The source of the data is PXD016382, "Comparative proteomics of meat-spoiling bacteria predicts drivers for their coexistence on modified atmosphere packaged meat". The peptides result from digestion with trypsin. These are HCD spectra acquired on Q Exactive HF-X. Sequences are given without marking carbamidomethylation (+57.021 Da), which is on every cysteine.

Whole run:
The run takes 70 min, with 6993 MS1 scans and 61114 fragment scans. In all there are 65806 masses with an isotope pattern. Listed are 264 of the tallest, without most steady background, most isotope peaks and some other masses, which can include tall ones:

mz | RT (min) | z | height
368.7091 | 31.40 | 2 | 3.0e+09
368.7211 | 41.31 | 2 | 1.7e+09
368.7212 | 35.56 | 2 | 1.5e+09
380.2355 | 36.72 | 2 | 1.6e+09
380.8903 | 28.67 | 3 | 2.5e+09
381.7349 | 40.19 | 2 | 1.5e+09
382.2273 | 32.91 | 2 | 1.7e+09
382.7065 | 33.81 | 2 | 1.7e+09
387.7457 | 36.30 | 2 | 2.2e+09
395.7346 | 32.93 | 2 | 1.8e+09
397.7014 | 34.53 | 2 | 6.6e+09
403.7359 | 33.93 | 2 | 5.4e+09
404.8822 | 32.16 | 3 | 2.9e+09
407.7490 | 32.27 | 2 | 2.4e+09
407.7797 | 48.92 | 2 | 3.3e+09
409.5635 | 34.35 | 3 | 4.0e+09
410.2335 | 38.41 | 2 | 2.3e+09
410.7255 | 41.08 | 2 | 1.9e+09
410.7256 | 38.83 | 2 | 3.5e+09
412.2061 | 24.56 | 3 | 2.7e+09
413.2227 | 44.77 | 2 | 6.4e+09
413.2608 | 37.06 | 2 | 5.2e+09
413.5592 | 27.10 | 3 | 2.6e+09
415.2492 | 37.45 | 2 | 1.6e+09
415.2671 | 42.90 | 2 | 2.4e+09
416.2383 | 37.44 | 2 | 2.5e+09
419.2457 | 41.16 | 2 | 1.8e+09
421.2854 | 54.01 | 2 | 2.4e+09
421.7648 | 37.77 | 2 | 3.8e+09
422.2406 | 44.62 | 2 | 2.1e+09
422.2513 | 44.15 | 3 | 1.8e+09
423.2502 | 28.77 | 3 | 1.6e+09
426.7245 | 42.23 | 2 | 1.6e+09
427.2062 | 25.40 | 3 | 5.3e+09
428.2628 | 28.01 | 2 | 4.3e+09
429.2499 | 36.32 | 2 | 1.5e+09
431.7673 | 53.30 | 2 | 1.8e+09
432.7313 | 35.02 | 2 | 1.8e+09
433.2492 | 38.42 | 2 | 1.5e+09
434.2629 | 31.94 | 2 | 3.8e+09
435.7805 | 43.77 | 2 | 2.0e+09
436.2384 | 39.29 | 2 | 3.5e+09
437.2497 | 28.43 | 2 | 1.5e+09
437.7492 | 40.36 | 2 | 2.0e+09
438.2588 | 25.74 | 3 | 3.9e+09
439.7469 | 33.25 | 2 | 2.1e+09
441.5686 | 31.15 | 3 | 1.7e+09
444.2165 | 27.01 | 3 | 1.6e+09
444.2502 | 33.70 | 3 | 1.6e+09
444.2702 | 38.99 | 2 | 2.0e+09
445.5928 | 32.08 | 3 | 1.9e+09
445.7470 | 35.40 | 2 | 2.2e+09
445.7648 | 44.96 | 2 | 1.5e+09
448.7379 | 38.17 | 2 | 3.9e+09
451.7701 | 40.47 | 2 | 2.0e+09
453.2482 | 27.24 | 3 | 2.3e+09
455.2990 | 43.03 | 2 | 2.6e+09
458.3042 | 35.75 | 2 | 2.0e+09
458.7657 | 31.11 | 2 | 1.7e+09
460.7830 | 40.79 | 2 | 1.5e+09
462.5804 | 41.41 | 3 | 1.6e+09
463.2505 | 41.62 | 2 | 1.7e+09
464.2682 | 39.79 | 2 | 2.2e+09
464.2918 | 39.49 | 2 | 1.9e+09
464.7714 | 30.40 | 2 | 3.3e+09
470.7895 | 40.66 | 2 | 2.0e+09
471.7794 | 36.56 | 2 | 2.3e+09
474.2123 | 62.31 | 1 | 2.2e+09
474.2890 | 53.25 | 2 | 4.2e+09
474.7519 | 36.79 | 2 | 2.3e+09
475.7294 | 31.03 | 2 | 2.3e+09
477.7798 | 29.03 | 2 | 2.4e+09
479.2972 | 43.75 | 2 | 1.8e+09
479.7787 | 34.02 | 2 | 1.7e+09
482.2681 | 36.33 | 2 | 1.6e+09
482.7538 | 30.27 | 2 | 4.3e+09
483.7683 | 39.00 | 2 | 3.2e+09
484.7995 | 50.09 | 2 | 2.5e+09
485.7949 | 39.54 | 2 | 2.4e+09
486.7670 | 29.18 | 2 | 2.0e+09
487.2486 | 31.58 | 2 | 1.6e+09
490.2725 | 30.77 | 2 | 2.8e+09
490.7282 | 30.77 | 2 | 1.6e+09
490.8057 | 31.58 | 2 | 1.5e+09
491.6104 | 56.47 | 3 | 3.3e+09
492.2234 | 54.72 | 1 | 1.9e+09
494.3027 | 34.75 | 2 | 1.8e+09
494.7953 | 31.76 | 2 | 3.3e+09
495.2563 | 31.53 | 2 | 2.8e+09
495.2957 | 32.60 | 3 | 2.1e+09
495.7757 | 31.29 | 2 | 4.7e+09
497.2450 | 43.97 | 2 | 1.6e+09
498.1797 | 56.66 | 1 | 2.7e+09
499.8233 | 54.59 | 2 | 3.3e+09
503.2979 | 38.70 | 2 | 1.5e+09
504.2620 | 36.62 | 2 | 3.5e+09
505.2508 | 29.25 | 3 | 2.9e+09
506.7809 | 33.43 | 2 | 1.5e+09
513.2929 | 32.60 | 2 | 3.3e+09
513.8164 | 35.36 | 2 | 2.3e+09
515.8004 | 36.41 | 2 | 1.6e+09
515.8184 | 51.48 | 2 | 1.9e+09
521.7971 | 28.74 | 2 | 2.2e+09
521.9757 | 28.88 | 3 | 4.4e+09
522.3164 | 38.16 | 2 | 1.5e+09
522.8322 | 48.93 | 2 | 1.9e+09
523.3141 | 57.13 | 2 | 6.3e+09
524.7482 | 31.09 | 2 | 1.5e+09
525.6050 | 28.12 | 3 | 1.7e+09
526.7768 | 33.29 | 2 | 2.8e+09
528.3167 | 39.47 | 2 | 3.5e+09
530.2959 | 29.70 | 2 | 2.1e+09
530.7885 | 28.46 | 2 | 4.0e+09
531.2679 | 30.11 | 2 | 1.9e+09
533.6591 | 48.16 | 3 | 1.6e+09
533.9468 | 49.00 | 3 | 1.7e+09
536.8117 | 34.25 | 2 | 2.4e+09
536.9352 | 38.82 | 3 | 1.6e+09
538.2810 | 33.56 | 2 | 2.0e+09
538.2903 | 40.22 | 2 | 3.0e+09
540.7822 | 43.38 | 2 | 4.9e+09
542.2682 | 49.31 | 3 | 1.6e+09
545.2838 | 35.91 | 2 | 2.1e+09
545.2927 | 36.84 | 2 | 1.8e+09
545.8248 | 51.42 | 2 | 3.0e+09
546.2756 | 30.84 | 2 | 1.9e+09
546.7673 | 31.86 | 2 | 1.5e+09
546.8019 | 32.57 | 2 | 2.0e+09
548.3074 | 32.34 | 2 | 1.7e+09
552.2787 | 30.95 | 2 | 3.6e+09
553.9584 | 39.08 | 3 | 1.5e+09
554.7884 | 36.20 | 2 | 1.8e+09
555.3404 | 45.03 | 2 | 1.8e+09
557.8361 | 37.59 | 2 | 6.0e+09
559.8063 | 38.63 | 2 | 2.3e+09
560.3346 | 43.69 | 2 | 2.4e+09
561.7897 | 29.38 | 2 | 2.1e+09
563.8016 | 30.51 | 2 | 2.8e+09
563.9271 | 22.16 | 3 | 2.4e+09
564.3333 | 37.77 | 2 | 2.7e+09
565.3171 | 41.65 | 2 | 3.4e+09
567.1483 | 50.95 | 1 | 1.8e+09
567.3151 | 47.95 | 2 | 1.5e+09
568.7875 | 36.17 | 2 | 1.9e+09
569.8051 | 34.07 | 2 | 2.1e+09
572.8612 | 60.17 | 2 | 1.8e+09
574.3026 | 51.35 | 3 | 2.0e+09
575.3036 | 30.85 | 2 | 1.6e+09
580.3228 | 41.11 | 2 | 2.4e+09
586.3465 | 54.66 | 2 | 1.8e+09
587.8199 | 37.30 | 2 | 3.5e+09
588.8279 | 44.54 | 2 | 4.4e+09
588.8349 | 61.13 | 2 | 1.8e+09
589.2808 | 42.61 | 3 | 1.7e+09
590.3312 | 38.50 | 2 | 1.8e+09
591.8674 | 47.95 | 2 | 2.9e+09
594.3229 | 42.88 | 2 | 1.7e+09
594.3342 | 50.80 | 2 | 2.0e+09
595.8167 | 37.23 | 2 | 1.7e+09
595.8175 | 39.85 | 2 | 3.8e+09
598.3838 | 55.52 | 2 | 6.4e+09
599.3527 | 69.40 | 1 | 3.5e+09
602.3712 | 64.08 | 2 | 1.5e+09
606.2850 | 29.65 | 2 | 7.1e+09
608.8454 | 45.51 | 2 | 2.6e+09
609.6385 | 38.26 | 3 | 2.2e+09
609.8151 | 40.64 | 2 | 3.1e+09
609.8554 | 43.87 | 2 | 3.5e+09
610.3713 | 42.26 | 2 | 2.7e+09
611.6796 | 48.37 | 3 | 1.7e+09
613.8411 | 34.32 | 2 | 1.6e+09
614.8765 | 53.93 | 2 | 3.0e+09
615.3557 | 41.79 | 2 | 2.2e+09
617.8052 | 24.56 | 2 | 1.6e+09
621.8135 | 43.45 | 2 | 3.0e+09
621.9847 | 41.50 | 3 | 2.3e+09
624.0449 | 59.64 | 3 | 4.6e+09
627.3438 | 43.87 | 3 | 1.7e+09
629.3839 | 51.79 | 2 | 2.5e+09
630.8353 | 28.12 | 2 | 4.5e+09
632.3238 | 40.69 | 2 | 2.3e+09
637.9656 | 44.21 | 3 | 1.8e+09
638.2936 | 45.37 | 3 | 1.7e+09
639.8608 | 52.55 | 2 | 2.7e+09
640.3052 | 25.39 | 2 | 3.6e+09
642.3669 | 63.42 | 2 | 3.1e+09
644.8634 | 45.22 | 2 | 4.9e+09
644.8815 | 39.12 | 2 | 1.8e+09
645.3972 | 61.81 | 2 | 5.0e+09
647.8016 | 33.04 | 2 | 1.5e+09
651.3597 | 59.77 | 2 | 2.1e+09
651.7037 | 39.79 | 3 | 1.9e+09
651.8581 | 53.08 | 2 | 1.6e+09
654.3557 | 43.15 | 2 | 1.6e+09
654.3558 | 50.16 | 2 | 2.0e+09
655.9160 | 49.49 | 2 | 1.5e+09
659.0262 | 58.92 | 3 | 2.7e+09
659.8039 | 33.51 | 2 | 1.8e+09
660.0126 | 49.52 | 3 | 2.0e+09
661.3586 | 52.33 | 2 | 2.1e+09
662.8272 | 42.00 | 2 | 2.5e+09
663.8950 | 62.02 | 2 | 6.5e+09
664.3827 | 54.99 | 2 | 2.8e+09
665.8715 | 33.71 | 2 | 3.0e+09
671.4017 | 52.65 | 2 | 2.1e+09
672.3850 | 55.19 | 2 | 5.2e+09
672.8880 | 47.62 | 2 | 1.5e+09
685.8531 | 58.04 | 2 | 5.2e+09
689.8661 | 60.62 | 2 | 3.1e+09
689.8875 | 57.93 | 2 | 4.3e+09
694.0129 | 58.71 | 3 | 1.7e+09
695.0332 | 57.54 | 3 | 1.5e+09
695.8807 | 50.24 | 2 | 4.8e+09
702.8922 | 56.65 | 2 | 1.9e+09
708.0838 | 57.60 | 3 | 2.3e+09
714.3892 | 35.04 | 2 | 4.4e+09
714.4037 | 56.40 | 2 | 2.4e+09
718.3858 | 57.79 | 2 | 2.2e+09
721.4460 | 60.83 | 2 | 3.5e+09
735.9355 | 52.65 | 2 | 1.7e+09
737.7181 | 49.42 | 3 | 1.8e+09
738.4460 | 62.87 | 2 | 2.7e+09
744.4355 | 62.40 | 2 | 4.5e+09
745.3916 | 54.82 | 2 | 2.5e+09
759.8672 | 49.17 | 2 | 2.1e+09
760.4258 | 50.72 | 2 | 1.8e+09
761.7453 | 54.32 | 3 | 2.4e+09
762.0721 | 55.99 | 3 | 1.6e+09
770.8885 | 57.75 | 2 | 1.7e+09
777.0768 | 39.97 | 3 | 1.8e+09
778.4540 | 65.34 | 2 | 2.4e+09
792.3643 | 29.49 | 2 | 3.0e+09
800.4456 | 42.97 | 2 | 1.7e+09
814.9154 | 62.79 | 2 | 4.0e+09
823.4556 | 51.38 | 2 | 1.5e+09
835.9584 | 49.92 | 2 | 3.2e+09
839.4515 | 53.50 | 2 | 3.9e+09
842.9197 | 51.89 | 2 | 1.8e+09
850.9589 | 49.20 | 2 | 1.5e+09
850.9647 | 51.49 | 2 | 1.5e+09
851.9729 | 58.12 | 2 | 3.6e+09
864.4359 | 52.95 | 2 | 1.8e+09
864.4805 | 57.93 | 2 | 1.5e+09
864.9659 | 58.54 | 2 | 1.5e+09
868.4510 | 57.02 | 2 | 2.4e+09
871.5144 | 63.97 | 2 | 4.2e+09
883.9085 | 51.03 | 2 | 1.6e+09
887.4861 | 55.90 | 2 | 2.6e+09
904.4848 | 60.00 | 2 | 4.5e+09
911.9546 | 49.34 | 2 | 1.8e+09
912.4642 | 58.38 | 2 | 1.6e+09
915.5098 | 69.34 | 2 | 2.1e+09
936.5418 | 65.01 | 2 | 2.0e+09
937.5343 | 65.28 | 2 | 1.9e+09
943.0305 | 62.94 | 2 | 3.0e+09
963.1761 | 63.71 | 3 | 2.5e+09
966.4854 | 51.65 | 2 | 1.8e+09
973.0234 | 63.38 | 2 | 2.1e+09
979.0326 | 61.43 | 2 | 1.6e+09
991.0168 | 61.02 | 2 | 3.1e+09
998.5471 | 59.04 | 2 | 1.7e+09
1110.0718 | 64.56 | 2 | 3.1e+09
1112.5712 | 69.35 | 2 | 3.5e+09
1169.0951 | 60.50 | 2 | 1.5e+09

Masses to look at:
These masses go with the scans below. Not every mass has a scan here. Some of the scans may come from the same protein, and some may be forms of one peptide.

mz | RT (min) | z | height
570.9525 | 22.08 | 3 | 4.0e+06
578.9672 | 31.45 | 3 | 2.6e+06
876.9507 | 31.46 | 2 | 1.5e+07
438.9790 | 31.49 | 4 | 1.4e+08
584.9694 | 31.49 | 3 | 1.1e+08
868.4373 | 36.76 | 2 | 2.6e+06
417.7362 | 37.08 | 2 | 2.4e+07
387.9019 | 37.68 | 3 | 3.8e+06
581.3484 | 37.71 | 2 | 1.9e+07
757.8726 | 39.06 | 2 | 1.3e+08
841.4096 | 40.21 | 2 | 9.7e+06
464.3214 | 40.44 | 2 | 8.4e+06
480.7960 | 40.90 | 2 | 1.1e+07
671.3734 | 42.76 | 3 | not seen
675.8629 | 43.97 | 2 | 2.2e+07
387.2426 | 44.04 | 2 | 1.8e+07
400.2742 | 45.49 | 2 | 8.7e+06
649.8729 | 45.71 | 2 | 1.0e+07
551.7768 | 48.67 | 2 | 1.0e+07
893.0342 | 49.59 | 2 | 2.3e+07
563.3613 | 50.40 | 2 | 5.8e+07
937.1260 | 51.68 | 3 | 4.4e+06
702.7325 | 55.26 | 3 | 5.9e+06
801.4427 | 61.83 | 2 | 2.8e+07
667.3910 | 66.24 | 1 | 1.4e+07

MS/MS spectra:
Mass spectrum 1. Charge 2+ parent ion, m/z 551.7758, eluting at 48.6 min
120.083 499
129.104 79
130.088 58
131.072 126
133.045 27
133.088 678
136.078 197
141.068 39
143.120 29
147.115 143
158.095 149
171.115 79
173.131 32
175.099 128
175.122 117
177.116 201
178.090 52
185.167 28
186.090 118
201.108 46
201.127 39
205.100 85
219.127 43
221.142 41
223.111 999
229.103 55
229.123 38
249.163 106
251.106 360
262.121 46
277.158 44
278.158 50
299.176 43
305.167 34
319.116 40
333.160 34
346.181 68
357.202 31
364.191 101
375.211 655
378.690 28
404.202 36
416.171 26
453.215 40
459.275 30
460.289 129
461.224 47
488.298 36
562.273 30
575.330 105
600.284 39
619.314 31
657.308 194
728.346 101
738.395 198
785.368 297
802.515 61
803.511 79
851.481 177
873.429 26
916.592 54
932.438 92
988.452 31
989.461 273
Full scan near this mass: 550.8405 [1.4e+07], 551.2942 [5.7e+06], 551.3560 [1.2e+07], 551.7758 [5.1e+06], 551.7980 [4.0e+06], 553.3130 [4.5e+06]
Top hit: IGFGAGFYDR
Match confidence: confident
Source protein: 5-formyltetrahydrofolate cyclo-ligase (CKN69_12270, A0A7Z8CYE5)
Labelled peaks: 120.08 -> imm(F) | 136.08 -> imm(Y) | 143.12 -> a2 | 158.10 -> y1-NH3 | 171.12 -> b2 | 175.12 -> y1 | 186.09 -> internal GAG | 262.12 -> internal GFG | 333.16 -> internal GFGA | 375.21 -> b4 | 453.22 -> y3 | 600.28 -> y4 | 657.31 -> y5 | 728.35 -> y6 | 785.37 -> y7 | 932.44 -> y8 | 989.46 -> y9
Likely co-fragmented peptide: SYLYSIPMK (2+, m/z 551.30): 147.12 -> y1 | 251.11 -> b2 | 278.16 -> y2 | 364.19 -> b3 | 488.30 -> y4 | 575.33 -> y5 | 738.40 -> y6 | 851.48 -> y7

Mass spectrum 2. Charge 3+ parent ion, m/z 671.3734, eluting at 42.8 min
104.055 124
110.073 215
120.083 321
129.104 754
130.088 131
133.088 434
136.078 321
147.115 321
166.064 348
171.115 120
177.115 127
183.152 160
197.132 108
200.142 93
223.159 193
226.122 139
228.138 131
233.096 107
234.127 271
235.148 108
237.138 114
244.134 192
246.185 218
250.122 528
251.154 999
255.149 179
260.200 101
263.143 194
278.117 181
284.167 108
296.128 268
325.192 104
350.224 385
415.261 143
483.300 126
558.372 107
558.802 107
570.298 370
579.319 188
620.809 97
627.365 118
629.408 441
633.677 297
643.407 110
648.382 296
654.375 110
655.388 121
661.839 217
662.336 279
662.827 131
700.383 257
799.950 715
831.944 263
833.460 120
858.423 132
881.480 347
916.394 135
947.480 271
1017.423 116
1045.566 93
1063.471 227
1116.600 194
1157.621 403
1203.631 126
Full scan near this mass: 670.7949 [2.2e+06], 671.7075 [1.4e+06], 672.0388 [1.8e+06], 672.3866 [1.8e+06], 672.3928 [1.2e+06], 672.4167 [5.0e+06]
Top hit: IHVYVDKPISENLEEVK
Match confidence: fairly confident
Source protein: Oxidoreductase (CKN69_06945, A0A7Z8CYG9)
Labelled peaks: 110.07 -> imm(H) | 129.10 -> y1-H2O | 130.09 -> y1-NH3 | 136.08 -> imm(Y) | 147.12 -> y1 | 223.16 -> a2 | 246.19 -> y2 | 251.15 -> b2 | 350.22 -> b3 | 579.32 -> y10^2+ | 633.68 -> y16^3+ | 831.94 -> y14^2+ | 881.48 -> y15^2+ | 947.48 -> y8 | 1157.62 -> y10

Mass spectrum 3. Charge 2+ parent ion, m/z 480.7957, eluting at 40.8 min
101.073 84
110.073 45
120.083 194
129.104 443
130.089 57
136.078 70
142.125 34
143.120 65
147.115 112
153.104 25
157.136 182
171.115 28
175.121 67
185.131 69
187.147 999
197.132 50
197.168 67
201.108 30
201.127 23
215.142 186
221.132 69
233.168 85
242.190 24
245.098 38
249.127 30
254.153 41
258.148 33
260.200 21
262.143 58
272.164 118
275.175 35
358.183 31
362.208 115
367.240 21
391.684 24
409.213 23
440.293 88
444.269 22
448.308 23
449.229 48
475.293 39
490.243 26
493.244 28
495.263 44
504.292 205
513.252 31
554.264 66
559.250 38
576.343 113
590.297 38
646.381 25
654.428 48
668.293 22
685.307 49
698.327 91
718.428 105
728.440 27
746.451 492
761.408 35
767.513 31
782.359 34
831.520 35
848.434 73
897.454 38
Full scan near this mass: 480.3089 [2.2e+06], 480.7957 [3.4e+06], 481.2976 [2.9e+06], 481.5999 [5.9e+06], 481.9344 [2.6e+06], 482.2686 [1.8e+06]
Top hit: TIGITLSQK
Match confidence: leaning
Also possible: TIGLTLSQK - doubtful
The sequence fits with Ile and with Leu.
Source protein: 5-formyltetrahydrofolate cyclo-ligase (CKN69_12270, A0A7Z8CYE5)
Labelled peaks (best match): 101.07 -> imm(Q) | 129.10 -> y1-H2O | 130.09 -> y1-NH3 | 143.12 -> internal IG-CO | 147.12 -> y1 | 171.12 -> internal IG | 187.15 -> a2 | 197.13 -> b2-H2O | 201.13 -> internal LS | 215.14 -> b2 | 254.15 -> b3-H2O | 258.15 -> y2-NH3 | 272.16 -> b3 | 275.18 -> y2 | 362.21 -> y3 | 367.24 -> b4-H2O | 475.29 -> y4 | 576.34 -> y5 | 728.44 -> y7-H2O | 746.45 -> y7

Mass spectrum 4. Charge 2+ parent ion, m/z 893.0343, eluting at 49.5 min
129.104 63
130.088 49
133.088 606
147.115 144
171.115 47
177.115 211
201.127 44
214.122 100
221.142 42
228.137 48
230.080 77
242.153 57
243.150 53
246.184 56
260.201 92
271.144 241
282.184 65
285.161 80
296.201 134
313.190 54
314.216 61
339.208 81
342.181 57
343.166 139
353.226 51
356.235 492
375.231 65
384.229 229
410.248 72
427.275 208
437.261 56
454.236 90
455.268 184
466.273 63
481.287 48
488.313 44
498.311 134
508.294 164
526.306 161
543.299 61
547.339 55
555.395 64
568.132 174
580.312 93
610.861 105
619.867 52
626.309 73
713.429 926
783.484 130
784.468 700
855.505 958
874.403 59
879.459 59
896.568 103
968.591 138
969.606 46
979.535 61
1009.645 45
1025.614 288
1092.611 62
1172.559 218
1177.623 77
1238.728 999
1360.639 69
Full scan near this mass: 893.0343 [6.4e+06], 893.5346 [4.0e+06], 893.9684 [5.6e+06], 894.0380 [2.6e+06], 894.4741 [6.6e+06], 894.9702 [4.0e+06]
Top hit: not identified

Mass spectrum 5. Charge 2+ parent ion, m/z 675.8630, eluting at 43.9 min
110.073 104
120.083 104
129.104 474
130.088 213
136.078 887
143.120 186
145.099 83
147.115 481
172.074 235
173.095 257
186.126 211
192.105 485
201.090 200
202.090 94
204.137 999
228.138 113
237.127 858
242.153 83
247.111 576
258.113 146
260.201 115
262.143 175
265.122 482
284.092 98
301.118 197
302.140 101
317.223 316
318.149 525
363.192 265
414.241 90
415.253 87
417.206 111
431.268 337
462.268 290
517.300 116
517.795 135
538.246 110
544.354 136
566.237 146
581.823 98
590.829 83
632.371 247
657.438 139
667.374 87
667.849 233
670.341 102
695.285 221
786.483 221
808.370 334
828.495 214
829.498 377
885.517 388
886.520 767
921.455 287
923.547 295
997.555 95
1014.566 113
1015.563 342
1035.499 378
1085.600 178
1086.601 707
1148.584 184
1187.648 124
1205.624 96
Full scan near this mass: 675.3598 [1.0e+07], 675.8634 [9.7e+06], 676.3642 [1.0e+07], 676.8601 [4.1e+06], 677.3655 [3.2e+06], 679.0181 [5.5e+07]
Top hit: no reliable match

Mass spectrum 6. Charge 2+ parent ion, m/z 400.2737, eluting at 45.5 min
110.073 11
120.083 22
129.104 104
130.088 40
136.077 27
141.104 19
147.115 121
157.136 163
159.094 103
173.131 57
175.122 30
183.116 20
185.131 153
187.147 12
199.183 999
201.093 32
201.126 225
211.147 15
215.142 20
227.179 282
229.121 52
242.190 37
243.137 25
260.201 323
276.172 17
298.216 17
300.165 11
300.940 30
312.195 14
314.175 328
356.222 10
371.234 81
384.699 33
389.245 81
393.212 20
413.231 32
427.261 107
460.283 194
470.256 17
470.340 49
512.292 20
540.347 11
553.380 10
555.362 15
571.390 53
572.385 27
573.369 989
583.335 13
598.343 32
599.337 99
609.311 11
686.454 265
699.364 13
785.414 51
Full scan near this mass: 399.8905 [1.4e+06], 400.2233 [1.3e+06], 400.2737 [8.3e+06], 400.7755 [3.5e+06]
Top hit: IILAELK
Match confidence: confident
Source protein: 5-formyltetrahydrofolate cyclo-ligase (CKN69_12270, A0A7Z8CYE5)
Labelled peaks: 129.10 -> y1-H2O | 130.09 -> y1-NH3 | 147.12 -> y1 | 157.14 -> internal LA-CO | 185.13 -> internal LA | 199.18 -> a2 | 215.14 -> internal EL-CO | 227.18 -> b2 | 242.19 -> y2-H2O | 243.14 -> internal EL | 260.20 -> y2 | 298.22 -> internal ILA | 314.18 -> internal LAE | 371.23 -> y3-H2O | 389.25 -> y3 | 427.26 -> internal ILAE | 460.28 -> y4 | 540.35 -> b5 | 555.36 -> y5-H2O | 573.37 -> y5 | 686.45 -> y6

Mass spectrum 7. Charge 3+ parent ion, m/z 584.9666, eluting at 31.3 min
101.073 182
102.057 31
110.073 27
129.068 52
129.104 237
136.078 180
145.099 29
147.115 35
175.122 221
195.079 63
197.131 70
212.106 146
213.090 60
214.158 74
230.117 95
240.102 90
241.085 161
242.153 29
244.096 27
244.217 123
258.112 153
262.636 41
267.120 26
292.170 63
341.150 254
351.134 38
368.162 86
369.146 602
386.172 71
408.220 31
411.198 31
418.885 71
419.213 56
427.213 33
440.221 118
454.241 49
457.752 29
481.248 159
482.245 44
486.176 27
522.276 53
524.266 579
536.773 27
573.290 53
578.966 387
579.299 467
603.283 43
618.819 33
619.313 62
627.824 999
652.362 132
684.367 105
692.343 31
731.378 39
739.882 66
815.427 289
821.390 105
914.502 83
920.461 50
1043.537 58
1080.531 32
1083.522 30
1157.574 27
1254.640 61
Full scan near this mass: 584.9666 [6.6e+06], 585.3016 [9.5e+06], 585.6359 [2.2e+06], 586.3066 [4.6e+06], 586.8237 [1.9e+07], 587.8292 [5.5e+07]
Top hit: QEQIPNEVYKPHDR
Match confidence: confident
Source protein: Transcription termination/antitermination protein NusA (nusA, A0AAW8R895)
Labelled peaks: 101.07 -> a1 | 102.06 -> imm(E) | 110.07 -> imm(H) | 136.08 -> imm(Y) | 175.12 -> y1 | 212.11 -> internal PN | 214.16 -> internal QI-CO | 230.12 -> a2 | 240.10 -> b2-H2O | 241.09 -> b2-NH3 | 242.15 -> internal QI | 244.10 -> internal NE | 258.11 -> b2 | 262.64 -> y4^2+ | 292.17 -> internal YK | 341.15 -> internal PNE | 368.16 -> b3-H2O | 369.15 -> b3-NH3 | 386.17 -> b3 | 408.22 -> y6^2+ | 427.21 -> y3 | 440.22 -> internal PNEV | 457.75 -> y7^2+ | 481.25 -> b4-H2O | 522.28 -> y8^2+ | 524.27 -> y4 | 578.97 -> parent-H2O^3+ | 579.30 -> y9^2+ | 603.28 -> internal PNEVY | 618.82 -> y10-H2O^2+ | 619.31 -> y10-NH3^2+ | 627.82 -> y10^2+ | 652.36 -> y5 | 684.37 -> y11^2+ | 692.34 -> b6-H2O | 731.38 -> internal PNEVYK | 739.88 -> y12-NH3^2+ | 815.43 -> y6 | 821.39 -> b7-H2O | 914.50 -> y7 | 920.46 -> b8-H2O | 1043.54 -> y8 | 1083.52 -> b9-H2O | 1254.64 -> y10

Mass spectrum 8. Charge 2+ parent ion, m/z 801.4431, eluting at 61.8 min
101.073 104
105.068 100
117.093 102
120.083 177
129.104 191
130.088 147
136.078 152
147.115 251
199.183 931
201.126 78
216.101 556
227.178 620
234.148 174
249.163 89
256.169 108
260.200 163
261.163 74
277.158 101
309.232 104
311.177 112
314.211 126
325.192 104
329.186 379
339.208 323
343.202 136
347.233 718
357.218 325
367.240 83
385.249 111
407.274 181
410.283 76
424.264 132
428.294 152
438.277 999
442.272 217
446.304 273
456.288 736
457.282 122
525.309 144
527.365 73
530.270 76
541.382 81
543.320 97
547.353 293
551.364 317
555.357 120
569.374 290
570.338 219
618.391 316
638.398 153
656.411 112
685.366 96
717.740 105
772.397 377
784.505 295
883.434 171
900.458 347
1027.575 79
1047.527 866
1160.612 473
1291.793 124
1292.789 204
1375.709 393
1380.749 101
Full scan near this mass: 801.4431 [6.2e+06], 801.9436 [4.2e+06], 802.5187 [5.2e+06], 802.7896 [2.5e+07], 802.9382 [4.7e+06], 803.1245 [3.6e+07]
Top hit: LLSQLFQSDYFLK
Match confidence: confident
Source protein: 5-formyltetrahydrofolate cyclo-ligase (CKN69_12270, A0A7Z8CYE5)
Labelled peaks: 101.07 -> imm(Q) | 120.08 -> imm(F) | 129.10 -> y1-H2O | 130.09 -> y1-NH3 | 136.08 -> imm(Y) | 147.12 -> y1 | 199.18 -> a2 | 227.18 -> b2 | 260.20 -> y2 | 311.18 -> internal LSQ-H2O | 314.21 -> b3 | 329.19 -> internal LSQ | 407.27 -> y3 | 424.26 -> b4-H2O | 442.27 -> b4 | 527.37 -> a5 | 555.36 -> b5 | 570.34 -> y4 | 685.37 -> y5 | 772.40 -> y6 | 883.43 -> y7-NH3 | 900.46 -> y7 | 1047.53 -> y8 | 1160.61 -> y9 | 1375.71 -> y11

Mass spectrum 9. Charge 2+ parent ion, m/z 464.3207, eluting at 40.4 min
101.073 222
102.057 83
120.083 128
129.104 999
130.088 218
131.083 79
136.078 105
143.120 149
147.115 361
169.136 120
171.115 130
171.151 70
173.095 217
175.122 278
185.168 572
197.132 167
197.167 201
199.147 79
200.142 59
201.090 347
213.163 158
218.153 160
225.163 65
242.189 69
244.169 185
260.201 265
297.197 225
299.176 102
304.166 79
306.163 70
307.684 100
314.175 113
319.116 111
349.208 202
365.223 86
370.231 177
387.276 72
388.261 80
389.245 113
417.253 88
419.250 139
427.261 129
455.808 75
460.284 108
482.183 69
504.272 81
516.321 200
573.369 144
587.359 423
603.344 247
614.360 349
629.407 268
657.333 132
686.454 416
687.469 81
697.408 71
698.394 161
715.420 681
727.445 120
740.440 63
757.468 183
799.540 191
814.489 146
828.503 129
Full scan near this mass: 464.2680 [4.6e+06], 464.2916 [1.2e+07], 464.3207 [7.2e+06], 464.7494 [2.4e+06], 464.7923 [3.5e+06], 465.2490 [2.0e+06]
Relative to scan 6, the neutral mass is about 128.09 Da heavier. Recurring here: that scan's y1, y2, y3, y4, y5 and y6.
Top hit: KIILAELK
Match confidence: confident
Source protein: 5-formyltetrahydrofolate cyclo-ligase (CKN69_12270, A0A7Z8CYE5)
Labelled peaks: 102.06 -> imm(E) | 129.10 -> y1-H2O | 130.09 -> y1-NH3 | 147.12 -> y1 | 225.16 -> b2-NH3 | 242.19 -> b2 | 260.20 -> y2 | 389.25 -> y3 | 455.81 -> parent-NH3^2+ | 460.28 -> y4 | 573.37 -> y5 | 686.45 -> y6 | 799.54 -> y7
Likely co-fragmented peptide: VAQIEVIR (2+, m/z 464.29): 171.12 -> b2 | 175.12 -> y1 | 299.18 -> b3 | 387.28 -> y3 | 516.32 -> y4 | 629.41 -> y5 | 757.47 -> y6 | 828.50 -> y7

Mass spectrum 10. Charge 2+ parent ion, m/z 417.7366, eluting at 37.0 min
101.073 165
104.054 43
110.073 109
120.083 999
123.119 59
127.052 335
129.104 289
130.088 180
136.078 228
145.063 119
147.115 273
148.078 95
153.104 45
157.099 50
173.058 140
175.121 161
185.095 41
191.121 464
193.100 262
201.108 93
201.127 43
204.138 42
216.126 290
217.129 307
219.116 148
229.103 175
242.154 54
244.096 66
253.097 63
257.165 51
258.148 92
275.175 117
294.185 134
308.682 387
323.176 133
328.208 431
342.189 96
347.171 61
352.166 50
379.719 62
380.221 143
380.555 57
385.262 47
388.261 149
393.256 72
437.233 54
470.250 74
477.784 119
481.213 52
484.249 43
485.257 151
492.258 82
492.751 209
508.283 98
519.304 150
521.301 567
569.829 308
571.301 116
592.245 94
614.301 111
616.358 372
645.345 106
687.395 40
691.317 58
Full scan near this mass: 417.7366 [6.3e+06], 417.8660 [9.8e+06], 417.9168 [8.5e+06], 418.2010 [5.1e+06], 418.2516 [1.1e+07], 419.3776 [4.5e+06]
Top hit: FAPMIQK
Match confidence: confident
Source protein: Oxidoreductase (CKN69_06945, A0A7Z8CYG9)
Labelled peaks: 101.07 -> imm(Q) | 104.05 -> imm(M) | 120.08 -> imm(F) | 129.10 -> y1-H2O | 130.09 -> y1-NH3 | 147.12 -> y1 | 191.12 -> a2 | 201.11 -> b2-H2O | 219.12 -> b2 | 257.17 -> y2-H2O | 258.15 -> y2-NH3 | 275.18 -> y2 | 308.68 -> y5^2+ | 342.19 -> internal PMI | 388.26 -> y3 | 470.25 -> internal PMIQ | 519.30 -> y4 | 616.36 -> y5 | 687.40 -> y6

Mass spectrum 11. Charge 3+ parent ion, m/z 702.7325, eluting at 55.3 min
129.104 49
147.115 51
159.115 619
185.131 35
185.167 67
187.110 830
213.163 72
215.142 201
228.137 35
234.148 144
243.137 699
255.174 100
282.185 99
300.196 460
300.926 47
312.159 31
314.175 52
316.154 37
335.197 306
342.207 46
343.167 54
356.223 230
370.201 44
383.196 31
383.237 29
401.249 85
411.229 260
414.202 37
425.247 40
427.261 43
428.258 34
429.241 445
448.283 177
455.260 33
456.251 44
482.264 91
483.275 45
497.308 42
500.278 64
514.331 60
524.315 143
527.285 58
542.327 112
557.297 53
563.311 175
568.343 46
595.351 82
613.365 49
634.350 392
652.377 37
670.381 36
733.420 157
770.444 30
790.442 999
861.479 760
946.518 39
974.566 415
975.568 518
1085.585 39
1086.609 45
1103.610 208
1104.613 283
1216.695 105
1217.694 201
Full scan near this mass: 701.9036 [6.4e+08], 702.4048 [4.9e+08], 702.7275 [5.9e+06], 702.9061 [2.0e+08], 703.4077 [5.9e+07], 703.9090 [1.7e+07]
Top hit: no confident match

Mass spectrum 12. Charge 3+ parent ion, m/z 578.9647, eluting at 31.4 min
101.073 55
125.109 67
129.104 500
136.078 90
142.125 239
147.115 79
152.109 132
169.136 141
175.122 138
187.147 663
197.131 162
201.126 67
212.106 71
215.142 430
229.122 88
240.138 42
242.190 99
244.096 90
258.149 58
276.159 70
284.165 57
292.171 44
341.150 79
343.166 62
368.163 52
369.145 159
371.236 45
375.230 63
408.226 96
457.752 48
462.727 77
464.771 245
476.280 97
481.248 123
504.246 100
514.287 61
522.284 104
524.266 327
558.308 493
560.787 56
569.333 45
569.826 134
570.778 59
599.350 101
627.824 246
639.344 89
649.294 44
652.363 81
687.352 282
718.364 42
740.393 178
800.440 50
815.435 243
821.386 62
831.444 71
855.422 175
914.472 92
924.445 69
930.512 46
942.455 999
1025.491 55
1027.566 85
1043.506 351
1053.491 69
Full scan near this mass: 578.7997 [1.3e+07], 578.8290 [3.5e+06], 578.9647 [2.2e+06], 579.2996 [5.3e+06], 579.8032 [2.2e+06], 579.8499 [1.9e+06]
Against scan 7, this peptide measures about 18.01 Da lighter. Shared peaks include scan 7's y1, y4, y5, y6, y7^2+ and y10^2+. Moved by the same mass: that scan's b3 to 368.16.
Top hit: QE[Dehydrated]QIPNEVYKPHDR
Match confidence: leaning
Also possible: QEQIPNE[Dehydrated]VYKPHDR - doubtful
The doubt is over which residue is modified.
Source protein: Transcription termination/antitermination protein NusA (nusA, A0AAW8R895), if the peptide is right
Labelled peaks (best match): 101.07 -> a1 | 136.08 -> imm(Y) | 175.12 -> y1 | 212.11 -> a2 | 368.16 -> b3 | 457.75 -> y7^2+ | 481.25 -> b4 | 524.27 -> y4 | 570.78 -> y9-NH3^2+ | 627.82 -> y10^2+ | 652.36 -> y5 | 815.44 -> y6 | 821.39 -> b7

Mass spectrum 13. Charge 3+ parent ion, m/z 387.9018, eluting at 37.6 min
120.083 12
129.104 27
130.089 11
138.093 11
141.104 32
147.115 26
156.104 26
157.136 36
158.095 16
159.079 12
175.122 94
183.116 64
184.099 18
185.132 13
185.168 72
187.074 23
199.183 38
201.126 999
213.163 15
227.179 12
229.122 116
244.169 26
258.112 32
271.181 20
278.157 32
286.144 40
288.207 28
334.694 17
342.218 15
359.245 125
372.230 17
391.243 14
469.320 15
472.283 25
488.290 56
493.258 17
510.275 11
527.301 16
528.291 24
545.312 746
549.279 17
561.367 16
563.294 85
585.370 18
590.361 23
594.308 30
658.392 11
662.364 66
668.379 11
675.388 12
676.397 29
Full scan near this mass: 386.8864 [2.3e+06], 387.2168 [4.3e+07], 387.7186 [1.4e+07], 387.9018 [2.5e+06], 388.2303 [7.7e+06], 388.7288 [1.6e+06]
Top hit: VTRSTKEAIR with an M+1 precursor
Match confidence: leaning
Labelled peaks: 157.14 -> internal AI-CO | 158.10 -> y1-NH3 | 175.12 -> y1 | 183.12 -> b2-H2O | 185.13 -> internal AI | 201.13 -> b2 | 271.18 -> y2-NH3 | 288.21 -> y2 | 342.22 -> y3-NH3 | 359.25 -> y3 | 488.29 -> y4 | 527.30 -> b5-H2O | 528.29 -> b5-NH3 | 545.31 -> b5

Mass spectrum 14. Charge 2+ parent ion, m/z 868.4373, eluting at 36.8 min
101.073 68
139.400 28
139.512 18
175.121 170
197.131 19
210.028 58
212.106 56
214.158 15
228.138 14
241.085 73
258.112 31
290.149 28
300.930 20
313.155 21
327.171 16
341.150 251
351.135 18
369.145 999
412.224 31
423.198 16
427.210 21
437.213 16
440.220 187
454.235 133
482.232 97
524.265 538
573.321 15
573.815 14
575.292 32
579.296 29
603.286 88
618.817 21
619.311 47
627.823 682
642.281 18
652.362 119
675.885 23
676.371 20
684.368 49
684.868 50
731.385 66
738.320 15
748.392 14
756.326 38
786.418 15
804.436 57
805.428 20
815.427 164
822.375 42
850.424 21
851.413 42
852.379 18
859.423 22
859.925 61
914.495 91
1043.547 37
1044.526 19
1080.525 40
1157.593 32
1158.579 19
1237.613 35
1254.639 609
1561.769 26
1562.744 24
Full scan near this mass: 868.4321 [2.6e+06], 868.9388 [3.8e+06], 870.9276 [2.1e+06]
Compared with scan 7, the neutral mass is about 17.02 Da lighter. Shared peaks include that scan's y5, y6, y7, y8, y9^2+, y10, y10^2+ and y11^2+. Moved by the same mass: that scan's b3 to 369.15.
Top hit: [Gln->pyro-Glu]-QEQIPNEVYKPHDR
Match confidence: confident
Source protein: Transcription termination/antitermination protein NusA (nusA, A0AAW8R895)
Labelled peaks: 101.07 -> imm(Q) | 175.12 -> y1 | 212.11 -> internal PN | 241.09 -> b2 | 258.11 -> internal EQ | 290.15 -> y2 | 341.15 -> a3 | 351.14 -> b3-H2O | 369.15 -> b3 | 427.21 -> y3 | 440.22 -> internal PNEV | 454.24 -> a4 | 482.23 -> b4 | 524.27 -> y4 | 579.30 -> y9^2+ | 603.29 -> internal PNEVY | 618.82 -> y10-H2O^2+ | 619.31 -> y10-NH3^2+ | 627.82 -> y10^2+ | 652.36 -> y5 | 684.37 -> y11^2+ | 684.87 -> y11^2+ isotope | 731.39 -> internal PNEVYK | 748.39 -> y12^2+ | 815.43 -> y6 | 822.38 -> b7 | 859.42 -> parent-H2O^2+ | 859.93 -> parent-NH3^2+ | 914.50 -> y7 | 1043.55 -> y8 | 1157.59 -> y9 | 1237.61 -> y10-NH3 | 1254.64 -> y10

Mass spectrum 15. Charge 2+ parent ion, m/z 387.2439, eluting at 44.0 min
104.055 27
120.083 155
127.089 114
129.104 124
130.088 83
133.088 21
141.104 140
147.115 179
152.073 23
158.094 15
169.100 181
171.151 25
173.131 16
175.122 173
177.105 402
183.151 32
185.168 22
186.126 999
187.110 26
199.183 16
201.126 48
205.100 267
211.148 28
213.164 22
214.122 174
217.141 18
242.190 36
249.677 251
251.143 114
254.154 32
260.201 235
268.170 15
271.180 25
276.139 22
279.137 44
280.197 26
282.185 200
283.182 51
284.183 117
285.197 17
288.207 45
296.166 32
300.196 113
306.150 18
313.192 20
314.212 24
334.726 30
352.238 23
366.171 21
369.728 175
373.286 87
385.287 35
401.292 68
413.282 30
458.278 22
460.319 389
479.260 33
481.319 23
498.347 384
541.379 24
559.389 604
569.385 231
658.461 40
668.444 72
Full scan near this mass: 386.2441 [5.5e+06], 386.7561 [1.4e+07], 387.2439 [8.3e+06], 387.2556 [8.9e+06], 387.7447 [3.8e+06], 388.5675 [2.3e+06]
Top hit: GFAPIIR
Match confidence: confident
Source protein: Oxidoreductase (CKN69_06945, A0A7Z8CYG9)
Labelled peaks: 120.08 -> imm(F) | 158.09 -> y1-NH3 | 175.12 -> y1 | 177.11 -> a2 | 205.10 -> b2 | 249.68 -> y4^2+ | 271.18 -> y2-NH3 | 276.14 -> b3 | 282.19 -> internal API | 285.20 -> y5^2+ | 288.21 -> y2 | 401.29 -> y3 | 481.32 -> y4-NH3 | 498.35 -> y4 | 569.39 -> y5

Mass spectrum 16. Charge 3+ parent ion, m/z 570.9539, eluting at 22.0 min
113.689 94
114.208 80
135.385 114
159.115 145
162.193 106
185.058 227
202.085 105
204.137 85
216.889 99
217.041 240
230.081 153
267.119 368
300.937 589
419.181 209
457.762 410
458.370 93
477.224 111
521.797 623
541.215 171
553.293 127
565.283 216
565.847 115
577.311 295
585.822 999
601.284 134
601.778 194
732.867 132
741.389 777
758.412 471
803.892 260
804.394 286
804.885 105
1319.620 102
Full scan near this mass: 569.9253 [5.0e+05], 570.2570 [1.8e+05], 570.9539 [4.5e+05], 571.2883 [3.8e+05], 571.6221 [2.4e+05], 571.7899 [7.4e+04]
Top hit: not identified

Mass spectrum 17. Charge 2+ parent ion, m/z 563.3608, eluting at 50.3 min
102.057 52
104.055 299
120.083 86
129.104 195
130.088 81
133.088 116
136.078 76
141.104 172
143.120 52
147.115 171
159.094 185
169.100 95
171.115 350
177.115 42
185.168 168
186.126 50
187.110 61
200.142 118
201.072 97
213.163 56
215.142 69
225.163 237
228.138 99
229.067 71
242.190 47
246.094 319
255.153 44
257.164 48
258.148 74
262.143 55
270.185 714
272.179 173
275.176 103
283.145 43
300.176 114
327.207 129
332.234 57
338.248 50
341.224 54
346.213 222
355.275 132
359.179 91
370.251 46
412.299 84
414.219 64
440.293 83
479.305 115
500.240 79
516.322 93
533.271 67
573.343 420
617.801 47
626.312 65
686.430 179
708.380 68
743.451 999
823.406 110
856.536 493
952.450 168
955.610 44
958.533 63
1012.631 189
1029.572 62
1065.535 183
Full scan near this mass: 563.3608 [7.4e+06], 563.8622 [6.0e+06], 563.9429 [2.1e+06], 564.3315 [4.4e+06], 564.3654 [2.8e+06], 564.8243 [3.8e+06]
Top hit: IGVIGLGGIAQK
Match confidence: confident
Source protein: Oxidoreductase (CKN69_06945, A0A7Z8CYG9)
Labelled peaks: 129.10 -> y1-H2O | 130.09 -> y1-NH3 | 143.12 -> a2 | 147.12 -> y1 | 171.12 -> b2 | 185.17 -> internal VI-CO | 213.16 -> internal VI | 228.14 -> internal GLG | 242.19 -> a3 | 257.16 -> y2-H2O | 258.15 -> y2-NH3 | 270.19 -> b3 | 275.18 -> y2 | 327.21 -> internal GVIG | 341.22 -> internal IGLG | 346.21 -> y3 | 412.30 -> a5 | 440.29 -> b5 | 516.32 -> y5 | 573.34 -> y6 | 686.43 -> y7 | 743.45 -> y8 | 856.54 -> y9 | 955.61 -> y10 | 1012.63 -> y11

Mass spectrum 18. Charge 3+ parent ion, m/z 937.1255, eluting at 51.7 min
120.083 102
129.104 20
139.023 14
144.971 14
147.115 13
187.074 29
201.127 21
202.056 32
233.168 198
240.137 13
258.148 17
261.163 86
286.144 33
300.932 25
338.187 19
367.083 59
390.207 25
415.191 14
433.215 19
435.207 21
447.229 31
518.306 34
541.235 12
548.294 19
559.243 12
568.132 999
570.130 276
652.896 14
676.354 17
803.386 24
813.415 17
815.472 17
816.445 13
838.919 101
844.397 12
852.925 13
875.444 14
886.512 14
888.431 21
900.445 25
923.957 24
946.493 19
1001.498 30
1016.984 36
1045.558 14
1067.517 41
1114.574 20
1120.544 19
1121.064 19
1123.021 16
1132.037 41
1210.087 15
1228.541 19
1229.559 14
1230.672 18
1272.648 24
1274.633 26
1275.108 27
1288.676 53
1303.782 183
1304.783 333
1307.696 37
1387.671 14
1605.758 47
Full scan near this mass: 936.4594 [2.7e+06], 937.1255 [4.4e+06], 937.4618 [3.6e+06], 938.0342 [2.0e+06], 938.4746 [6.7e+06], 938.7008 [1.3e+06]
Top hit: FIEGVETGEAAVSMDSALTSHQLCQK with an M+1 precursor
Match confidence: confident
Source protein: Oxidoreductase (CKN69_06945, A0A7Z8CYG9)
Labelled peaks: 120.08 -> imm(F) | 129.10 -> y1-H2O | 147.12 -> y1 | 233.17 -> a2 | 258.15 -> y2-NH3 | 261.16 -> b2 | 286.14 -> internal EGV | 390.21 -> b3 | 415.19 -> internal EGVE | 435.21 -> y3 | 447.23 -> b4 | 548.29 -> y4 | 676.35 -> y5 | 803.39 -> y14^2+ | 813.42 -> y6 | 844.40 -> y15-NH3^2+ | 852.93 -> y15^2+ | 888.43 -> y16^2+ | 900.45 -> y7 | 923.96 -> y17^2+ | 1001.50 -> y8 | 1016.98 -> y19^2+ | 1067.52 -> y20^2+ | 1114.57 -> y9 | 1123.02 -> y21-H2O^2+ | 1132.04 -> y21^2+ | 1210.09 -> y23^2+ | 1272.65 -> y11 | 1387.67 -> y12 | 1605.76 -> y14

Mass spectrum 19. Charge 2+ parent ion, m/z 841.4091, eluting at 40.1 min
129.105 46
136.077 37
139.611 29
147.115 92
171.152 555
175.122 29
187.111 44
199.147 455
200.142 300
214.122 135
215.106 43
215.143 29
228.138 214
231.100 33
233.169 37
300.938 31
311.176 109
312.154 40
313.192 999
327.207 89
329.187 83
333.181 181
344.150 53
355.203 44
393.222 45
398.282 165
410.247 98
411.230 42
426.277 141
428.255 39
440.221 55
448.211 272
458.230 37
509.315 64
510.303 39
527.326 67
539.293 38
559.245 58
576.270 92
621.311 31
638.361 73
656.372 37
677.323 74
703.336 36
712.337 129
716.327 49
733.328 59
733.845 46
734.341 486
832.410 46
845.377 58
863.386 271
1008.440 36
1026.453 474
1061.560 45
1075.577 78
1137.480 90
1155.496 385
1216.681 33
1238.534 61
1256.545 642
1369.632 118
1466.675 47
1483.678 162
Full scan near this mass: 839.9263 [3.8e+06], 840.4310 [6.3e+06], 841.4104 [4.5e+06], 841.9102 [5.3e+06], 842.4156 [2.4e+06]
Top hit: VVNLTEYEGTQN[Deamidated]GEK
Match confidence: confident
Source protein: Oxidoreductase (CKN69_06945, A0A7Z8CYG9)
Labelled peaks: 129.11 -> y1-H2O | 136.08 -> imm(Y) | 147.12 -> y1 | 171.15 -> a2 | 199.15 -> b2 | 200.14 -> internal NL-CO | 214.12 -> internal VN | 215.14 -> internal LT | 228.14 -> internal NL | 231.10 -> internal TE | 311.18 -> internal NLT-H2O | 313.19 -> b3 | 327.21 -> internal VNL | 329.19 -> internal NLT | 333.18 -> y3 | 398.28 -> a4 | 426.28 -> b4 | 428.26 -> internal VNLT | 448.21 -> y4 | 458.23 -> internal NLTE | 509.32 -> b5-H2O | 510.30 -> b5-NH3 | 527.33 -> b5 | 559.25 -> y5-NH3 | 576.27 -> y5 | 638.36 -> b6-H2O | 656.37 -> b6 | 677.32 -> y6 | 716.33 -> y7-H2O | 734.34 -> y7 | 832.41 -> parent-H2O^2+ | 845.38 -> y8-H2O | 863.39 -> y8 | 1008.44 -> y9-H2O | 1026.45 -> y9 | 1137.48 -> y10-H2O | 1155.50 -> y10 | 1238.53 -> y11-H2O | 1256.55 -> y11 | 1369.63 -> y12 | 1483.68 -> y13

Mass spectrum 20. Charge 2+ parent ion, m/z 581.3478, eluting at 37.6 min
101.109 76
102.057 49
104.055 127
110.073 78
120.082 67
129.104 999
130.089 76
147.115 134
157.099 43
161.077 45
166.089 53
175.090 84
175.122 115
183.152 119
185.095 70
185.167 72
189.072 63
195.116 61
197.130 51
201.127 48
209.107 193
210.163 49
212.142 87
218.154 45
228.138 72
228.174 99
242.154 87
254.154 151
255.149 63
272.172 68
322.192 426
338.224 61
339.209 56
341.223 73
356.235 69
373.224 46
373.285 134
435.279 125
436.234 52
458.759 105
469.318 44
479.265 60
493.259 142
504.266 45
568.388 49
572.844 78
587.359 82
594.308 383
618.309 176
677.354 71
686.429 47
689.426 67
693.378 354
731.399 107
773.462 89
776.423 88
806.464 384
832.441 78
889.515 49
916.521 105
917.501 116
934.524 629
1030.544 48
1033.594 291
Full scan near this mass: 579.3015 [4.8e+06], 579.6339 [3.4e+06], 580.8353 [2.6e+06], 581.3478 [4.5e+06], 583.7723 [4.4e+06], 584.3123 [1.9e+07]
Top hit: KVQLVTGFNR
Match confidence: confident
Source protein: Oxidoreductase (CKN69_06945, A0A7Z8CYG9)
Labelled peaks: 101.11 -> a1 | 120.08 -> imm(F) | 175.12 -> y1 | 210.16 -> b2-H2O | 228.17 -> b2 | 338.22 -> b3-H2O | 339.21 -> b3-NH3 | 341.22 -> internal VQL | 356.24 -> b3 | 436.23 -> y3 | 458.76 -> y8-H2O^2+ | 469.32 -> b4 | 493.26 -> y4 | 568.39 -> b5 | 594.31 -> y5 | 693.38 -> y6 | 806.46 -> y7 | 916.52 -> y8-H2O | 917.50 -> y8-NH3 | 934.52 -> y8 | 1033.59 -> y9

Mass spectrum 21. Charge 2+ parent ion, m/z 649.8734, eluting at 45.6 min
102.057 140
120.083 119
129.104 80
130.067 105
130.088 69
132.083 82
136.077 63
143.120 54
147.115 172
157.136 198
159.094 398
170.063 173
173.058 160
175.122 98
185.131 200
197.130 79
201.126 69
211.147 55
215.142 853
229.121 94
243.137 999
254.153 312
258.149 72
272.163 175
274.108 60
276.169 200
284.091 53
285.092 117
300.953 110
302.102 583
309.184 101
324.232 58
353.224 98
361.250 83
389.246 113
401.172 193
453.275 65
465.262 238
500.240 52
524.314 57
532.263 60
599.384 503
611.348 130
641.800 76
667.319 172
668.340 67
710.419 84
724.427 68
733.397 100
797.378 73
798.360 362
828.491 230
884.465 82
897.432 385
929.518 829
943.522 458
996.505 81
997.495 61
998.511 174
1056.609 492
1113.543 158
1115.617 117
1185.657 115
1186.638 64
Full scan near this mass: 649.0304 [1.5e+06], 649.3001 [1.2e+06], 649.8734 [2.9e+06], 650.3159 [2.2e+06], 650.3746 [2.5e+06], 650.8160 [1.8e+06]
Top hit: IEIDTQPIIEK
Match confidence: confident
Source protein: 5-formyltetrahydrofolate cyclo-ligase (CKN69_12270, A0A7Z8CYE5)
Labelled peaks: 102.06 -> imm(E) | 129.10 -> y1-H2O | 130.09 -> y1-NH3 | 147.12 -> y1 | 215.14 -> a2 | 243.14 -> b2 | 258.15 -> y2-H2O | 324.23 -> internal PII | 389.25 -> y3 | 453.28 -> internal PIIE | 599.38 -> y5 | 710.42 -> y6-NH3 | 828.49 -> y7 | 943.52 -> y8 | 1056.61 -> y9 | 1185.66 -> y10
Likely co-fragmented peptide: WDNCLSYTIK (2+, m/z 650.31): 361.25 -> y3 | 524.31 -> y4 | 611.35 -> y5 | 884.47 -> y7 | 998.51 -> y8 | 1113.54 -> y9

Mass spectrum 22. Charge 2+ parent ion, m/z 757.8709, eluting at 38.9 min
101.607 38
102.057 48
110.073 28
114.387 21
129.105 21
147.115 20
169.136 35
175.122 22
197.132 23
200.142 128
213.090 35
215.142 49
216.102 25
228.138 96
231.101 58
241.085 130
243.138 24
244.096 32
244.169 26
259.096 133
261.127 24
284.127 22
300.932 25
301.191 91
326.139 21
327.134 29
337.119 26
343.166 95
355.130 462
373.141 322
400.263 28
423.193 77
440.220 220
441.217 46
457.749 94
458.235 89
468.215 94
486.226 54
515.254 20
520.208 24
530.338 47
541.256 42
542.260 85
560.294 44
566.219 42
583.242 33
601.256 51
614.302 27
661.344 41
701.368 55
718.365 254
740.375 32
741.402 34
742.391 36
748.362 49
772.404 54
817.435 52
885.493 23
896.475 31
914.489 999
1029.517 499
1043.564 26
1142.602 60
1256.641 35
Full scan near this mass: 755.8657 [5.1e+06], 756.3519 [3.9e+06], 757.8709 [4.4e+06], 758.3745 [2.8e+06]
Top hit: EENIDPVGTCVGPK
Match confidence: confident
Source protein: Transcription termination/antitermination protein NusA (nusA, A0AAW8R895)
Labelled peaks: 102.06 -> a1 | 129.11 -> y1-H2O | 147.12 -> y1 | 169.14 -> internal PV-CO | 197.13 -> internal PV | 200.14 -> internal NI-CO | 213.09 -> internal DP | 216.10 -> internal EN-CO | 228.14 -> internal NI | 231.10 -> a2 | 241.09 -> b2-H2O | 244.10 -> internal EN | 244.17 -> y2 | 259.10 -> b2 | 301.19 -> y3 | 343.17 -> internal NID | 355.13 -> b3-H2O | 373.14 -> b3 | 400.26 -> y4 | 440.22 -> internal NIDP | 457.75 -> y9^2+ | 468.22 -> b4-H2O | 486.23 -> b4 | 560.29 -> y5 | 583.24 -> b5-H2O | 601.26 -> b5 | 614.30 -> internal PVGTCV | 661.34 -> y6 | 718.37 -> y7 | 817.44 -> y8 | 896.48 -> y9-H2O | 914.49 -> y9 | 1029.52 -> y10 | 1142.60 -> y11 | 1256.64 -> y12
Likely co-fragmented peptide: EIAGTGTIAPDGTVGR (2+, m/z 757.90): 175.12 -> y1 | 243.14 -> b2 | 701.37 -> y7 | 772.40 -> y8 | 885.49 -> y9 | 1043.56 -> y11

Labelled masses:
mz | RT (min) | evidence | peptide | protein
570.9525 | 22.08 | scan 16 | no label | -
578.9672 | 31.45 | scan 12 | QE[Dehydrated]QIPNEVYKPHDR (uncertain) | nusA, if the peptide is right
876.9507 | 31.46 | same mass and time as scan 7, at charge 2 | QEQIPNEVYKPHDR | nusA
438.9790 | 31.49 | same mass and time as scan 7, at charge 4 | QEQIPNEVYKPHDR | nusA
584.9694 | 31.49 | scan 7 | QEQIPNEVYKPHDR | nusA
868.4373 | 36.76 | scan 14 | [Gln->pyro-Glu]-QEQIPNEVYKPHDR | nusA
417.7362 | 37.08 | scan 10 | FAPMIQK | Oxidoreductase (A0A7Z8CYG9)
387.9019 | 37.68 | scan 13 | VTRSTKEAIR with an M+1 precursor (uncertain) | -
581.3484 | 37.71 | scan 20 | KVQLVTGFNR | Oxidoreductase (A0A7Z8CYG9)
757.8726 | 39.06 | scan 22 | EENIDPVGTCVGPK | nusA
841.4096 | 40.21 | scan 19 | VVNLTEYEGTQN[Deamidated]GEK | Oxidoreductase (A0A7Z8CYG9)
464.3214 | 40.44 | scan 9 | KIILAELK | 5-formyltetrahydrofolate cyclo-ligase (A0A7Z8CYE5)
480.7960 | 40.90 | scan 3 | TIGITLSQK (I or L uncertain) | 5-formyltetrahydrofolate cyclo-ligase (A0A7Z8CYE5)
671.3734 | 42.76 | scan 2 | IHVYVDKPISENLEEVK | Oxidoreductase (A0A7Z8CYG9)
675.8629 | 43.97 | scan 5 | no label | -
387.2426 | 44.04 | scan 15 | GFAPIIR | Oxidoreductase (A0A7Z8CYG9)
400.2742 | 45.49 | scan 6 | IILAELK | 5-formyltetrahydrofolate cyclo-ligase (A0A7Z8CYE5)
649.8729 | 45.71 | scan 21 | IEIDTQPIIEK | 5-formyltetrahydrofolate cyclo-ligase (A0A7Z8CYE5)
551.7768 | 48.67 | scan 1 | IGFGAGFYDR | 5-formyltetrahydrofolate cyclo-ligase (A0A7Z8CYE5)
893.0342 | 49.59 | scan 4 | no label | -
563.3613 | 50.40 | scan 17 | IGVIGLGGIAQK | Oxidoreductase (A0A7Z8CYG9)
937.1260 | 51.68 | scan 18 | FIEGVETGEAAVSMDSALTSHQLCQK with an M+1 precursor | Oxidoreductase (A0A7Z8CYG9)
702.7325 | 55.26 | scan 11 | no label | -
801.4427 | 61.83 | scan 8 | LLSQLFQSDYFLK | 5-formyltetrahydrofolate cyclo-ligase (A0A7Z8CYE5)
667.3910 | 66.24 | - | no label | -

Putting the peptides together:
- Scans 1, 3, 6, 8, 9 and 21: 6 peptides of 5-formyltetrahydrofolate cyclo-ligase (CKN69_12270, A0A7Z8CYE5). These scans cover residues 8-15, 29-41, 44-63 and 132-141 of its 178 residues.
- Scans 2, 10, 15, 17, 18, 19 and 20: 7 peptides of Oxidoreductase (CKN69_06945, A0A7Z8CYG9). These scans cover residues 4-15, 88-104, 114-123, 125-131, 232-246, 262-268 and 270-295 of its 305 residues.
- Scans 7, 14 and 22: 2 peptides of Transcription termination/antitermination protein NusA (nusA, A0AAW8R895). These scans cover residues 164-177 and 241-254 of its 425 residues. Scan 12 may belong here too.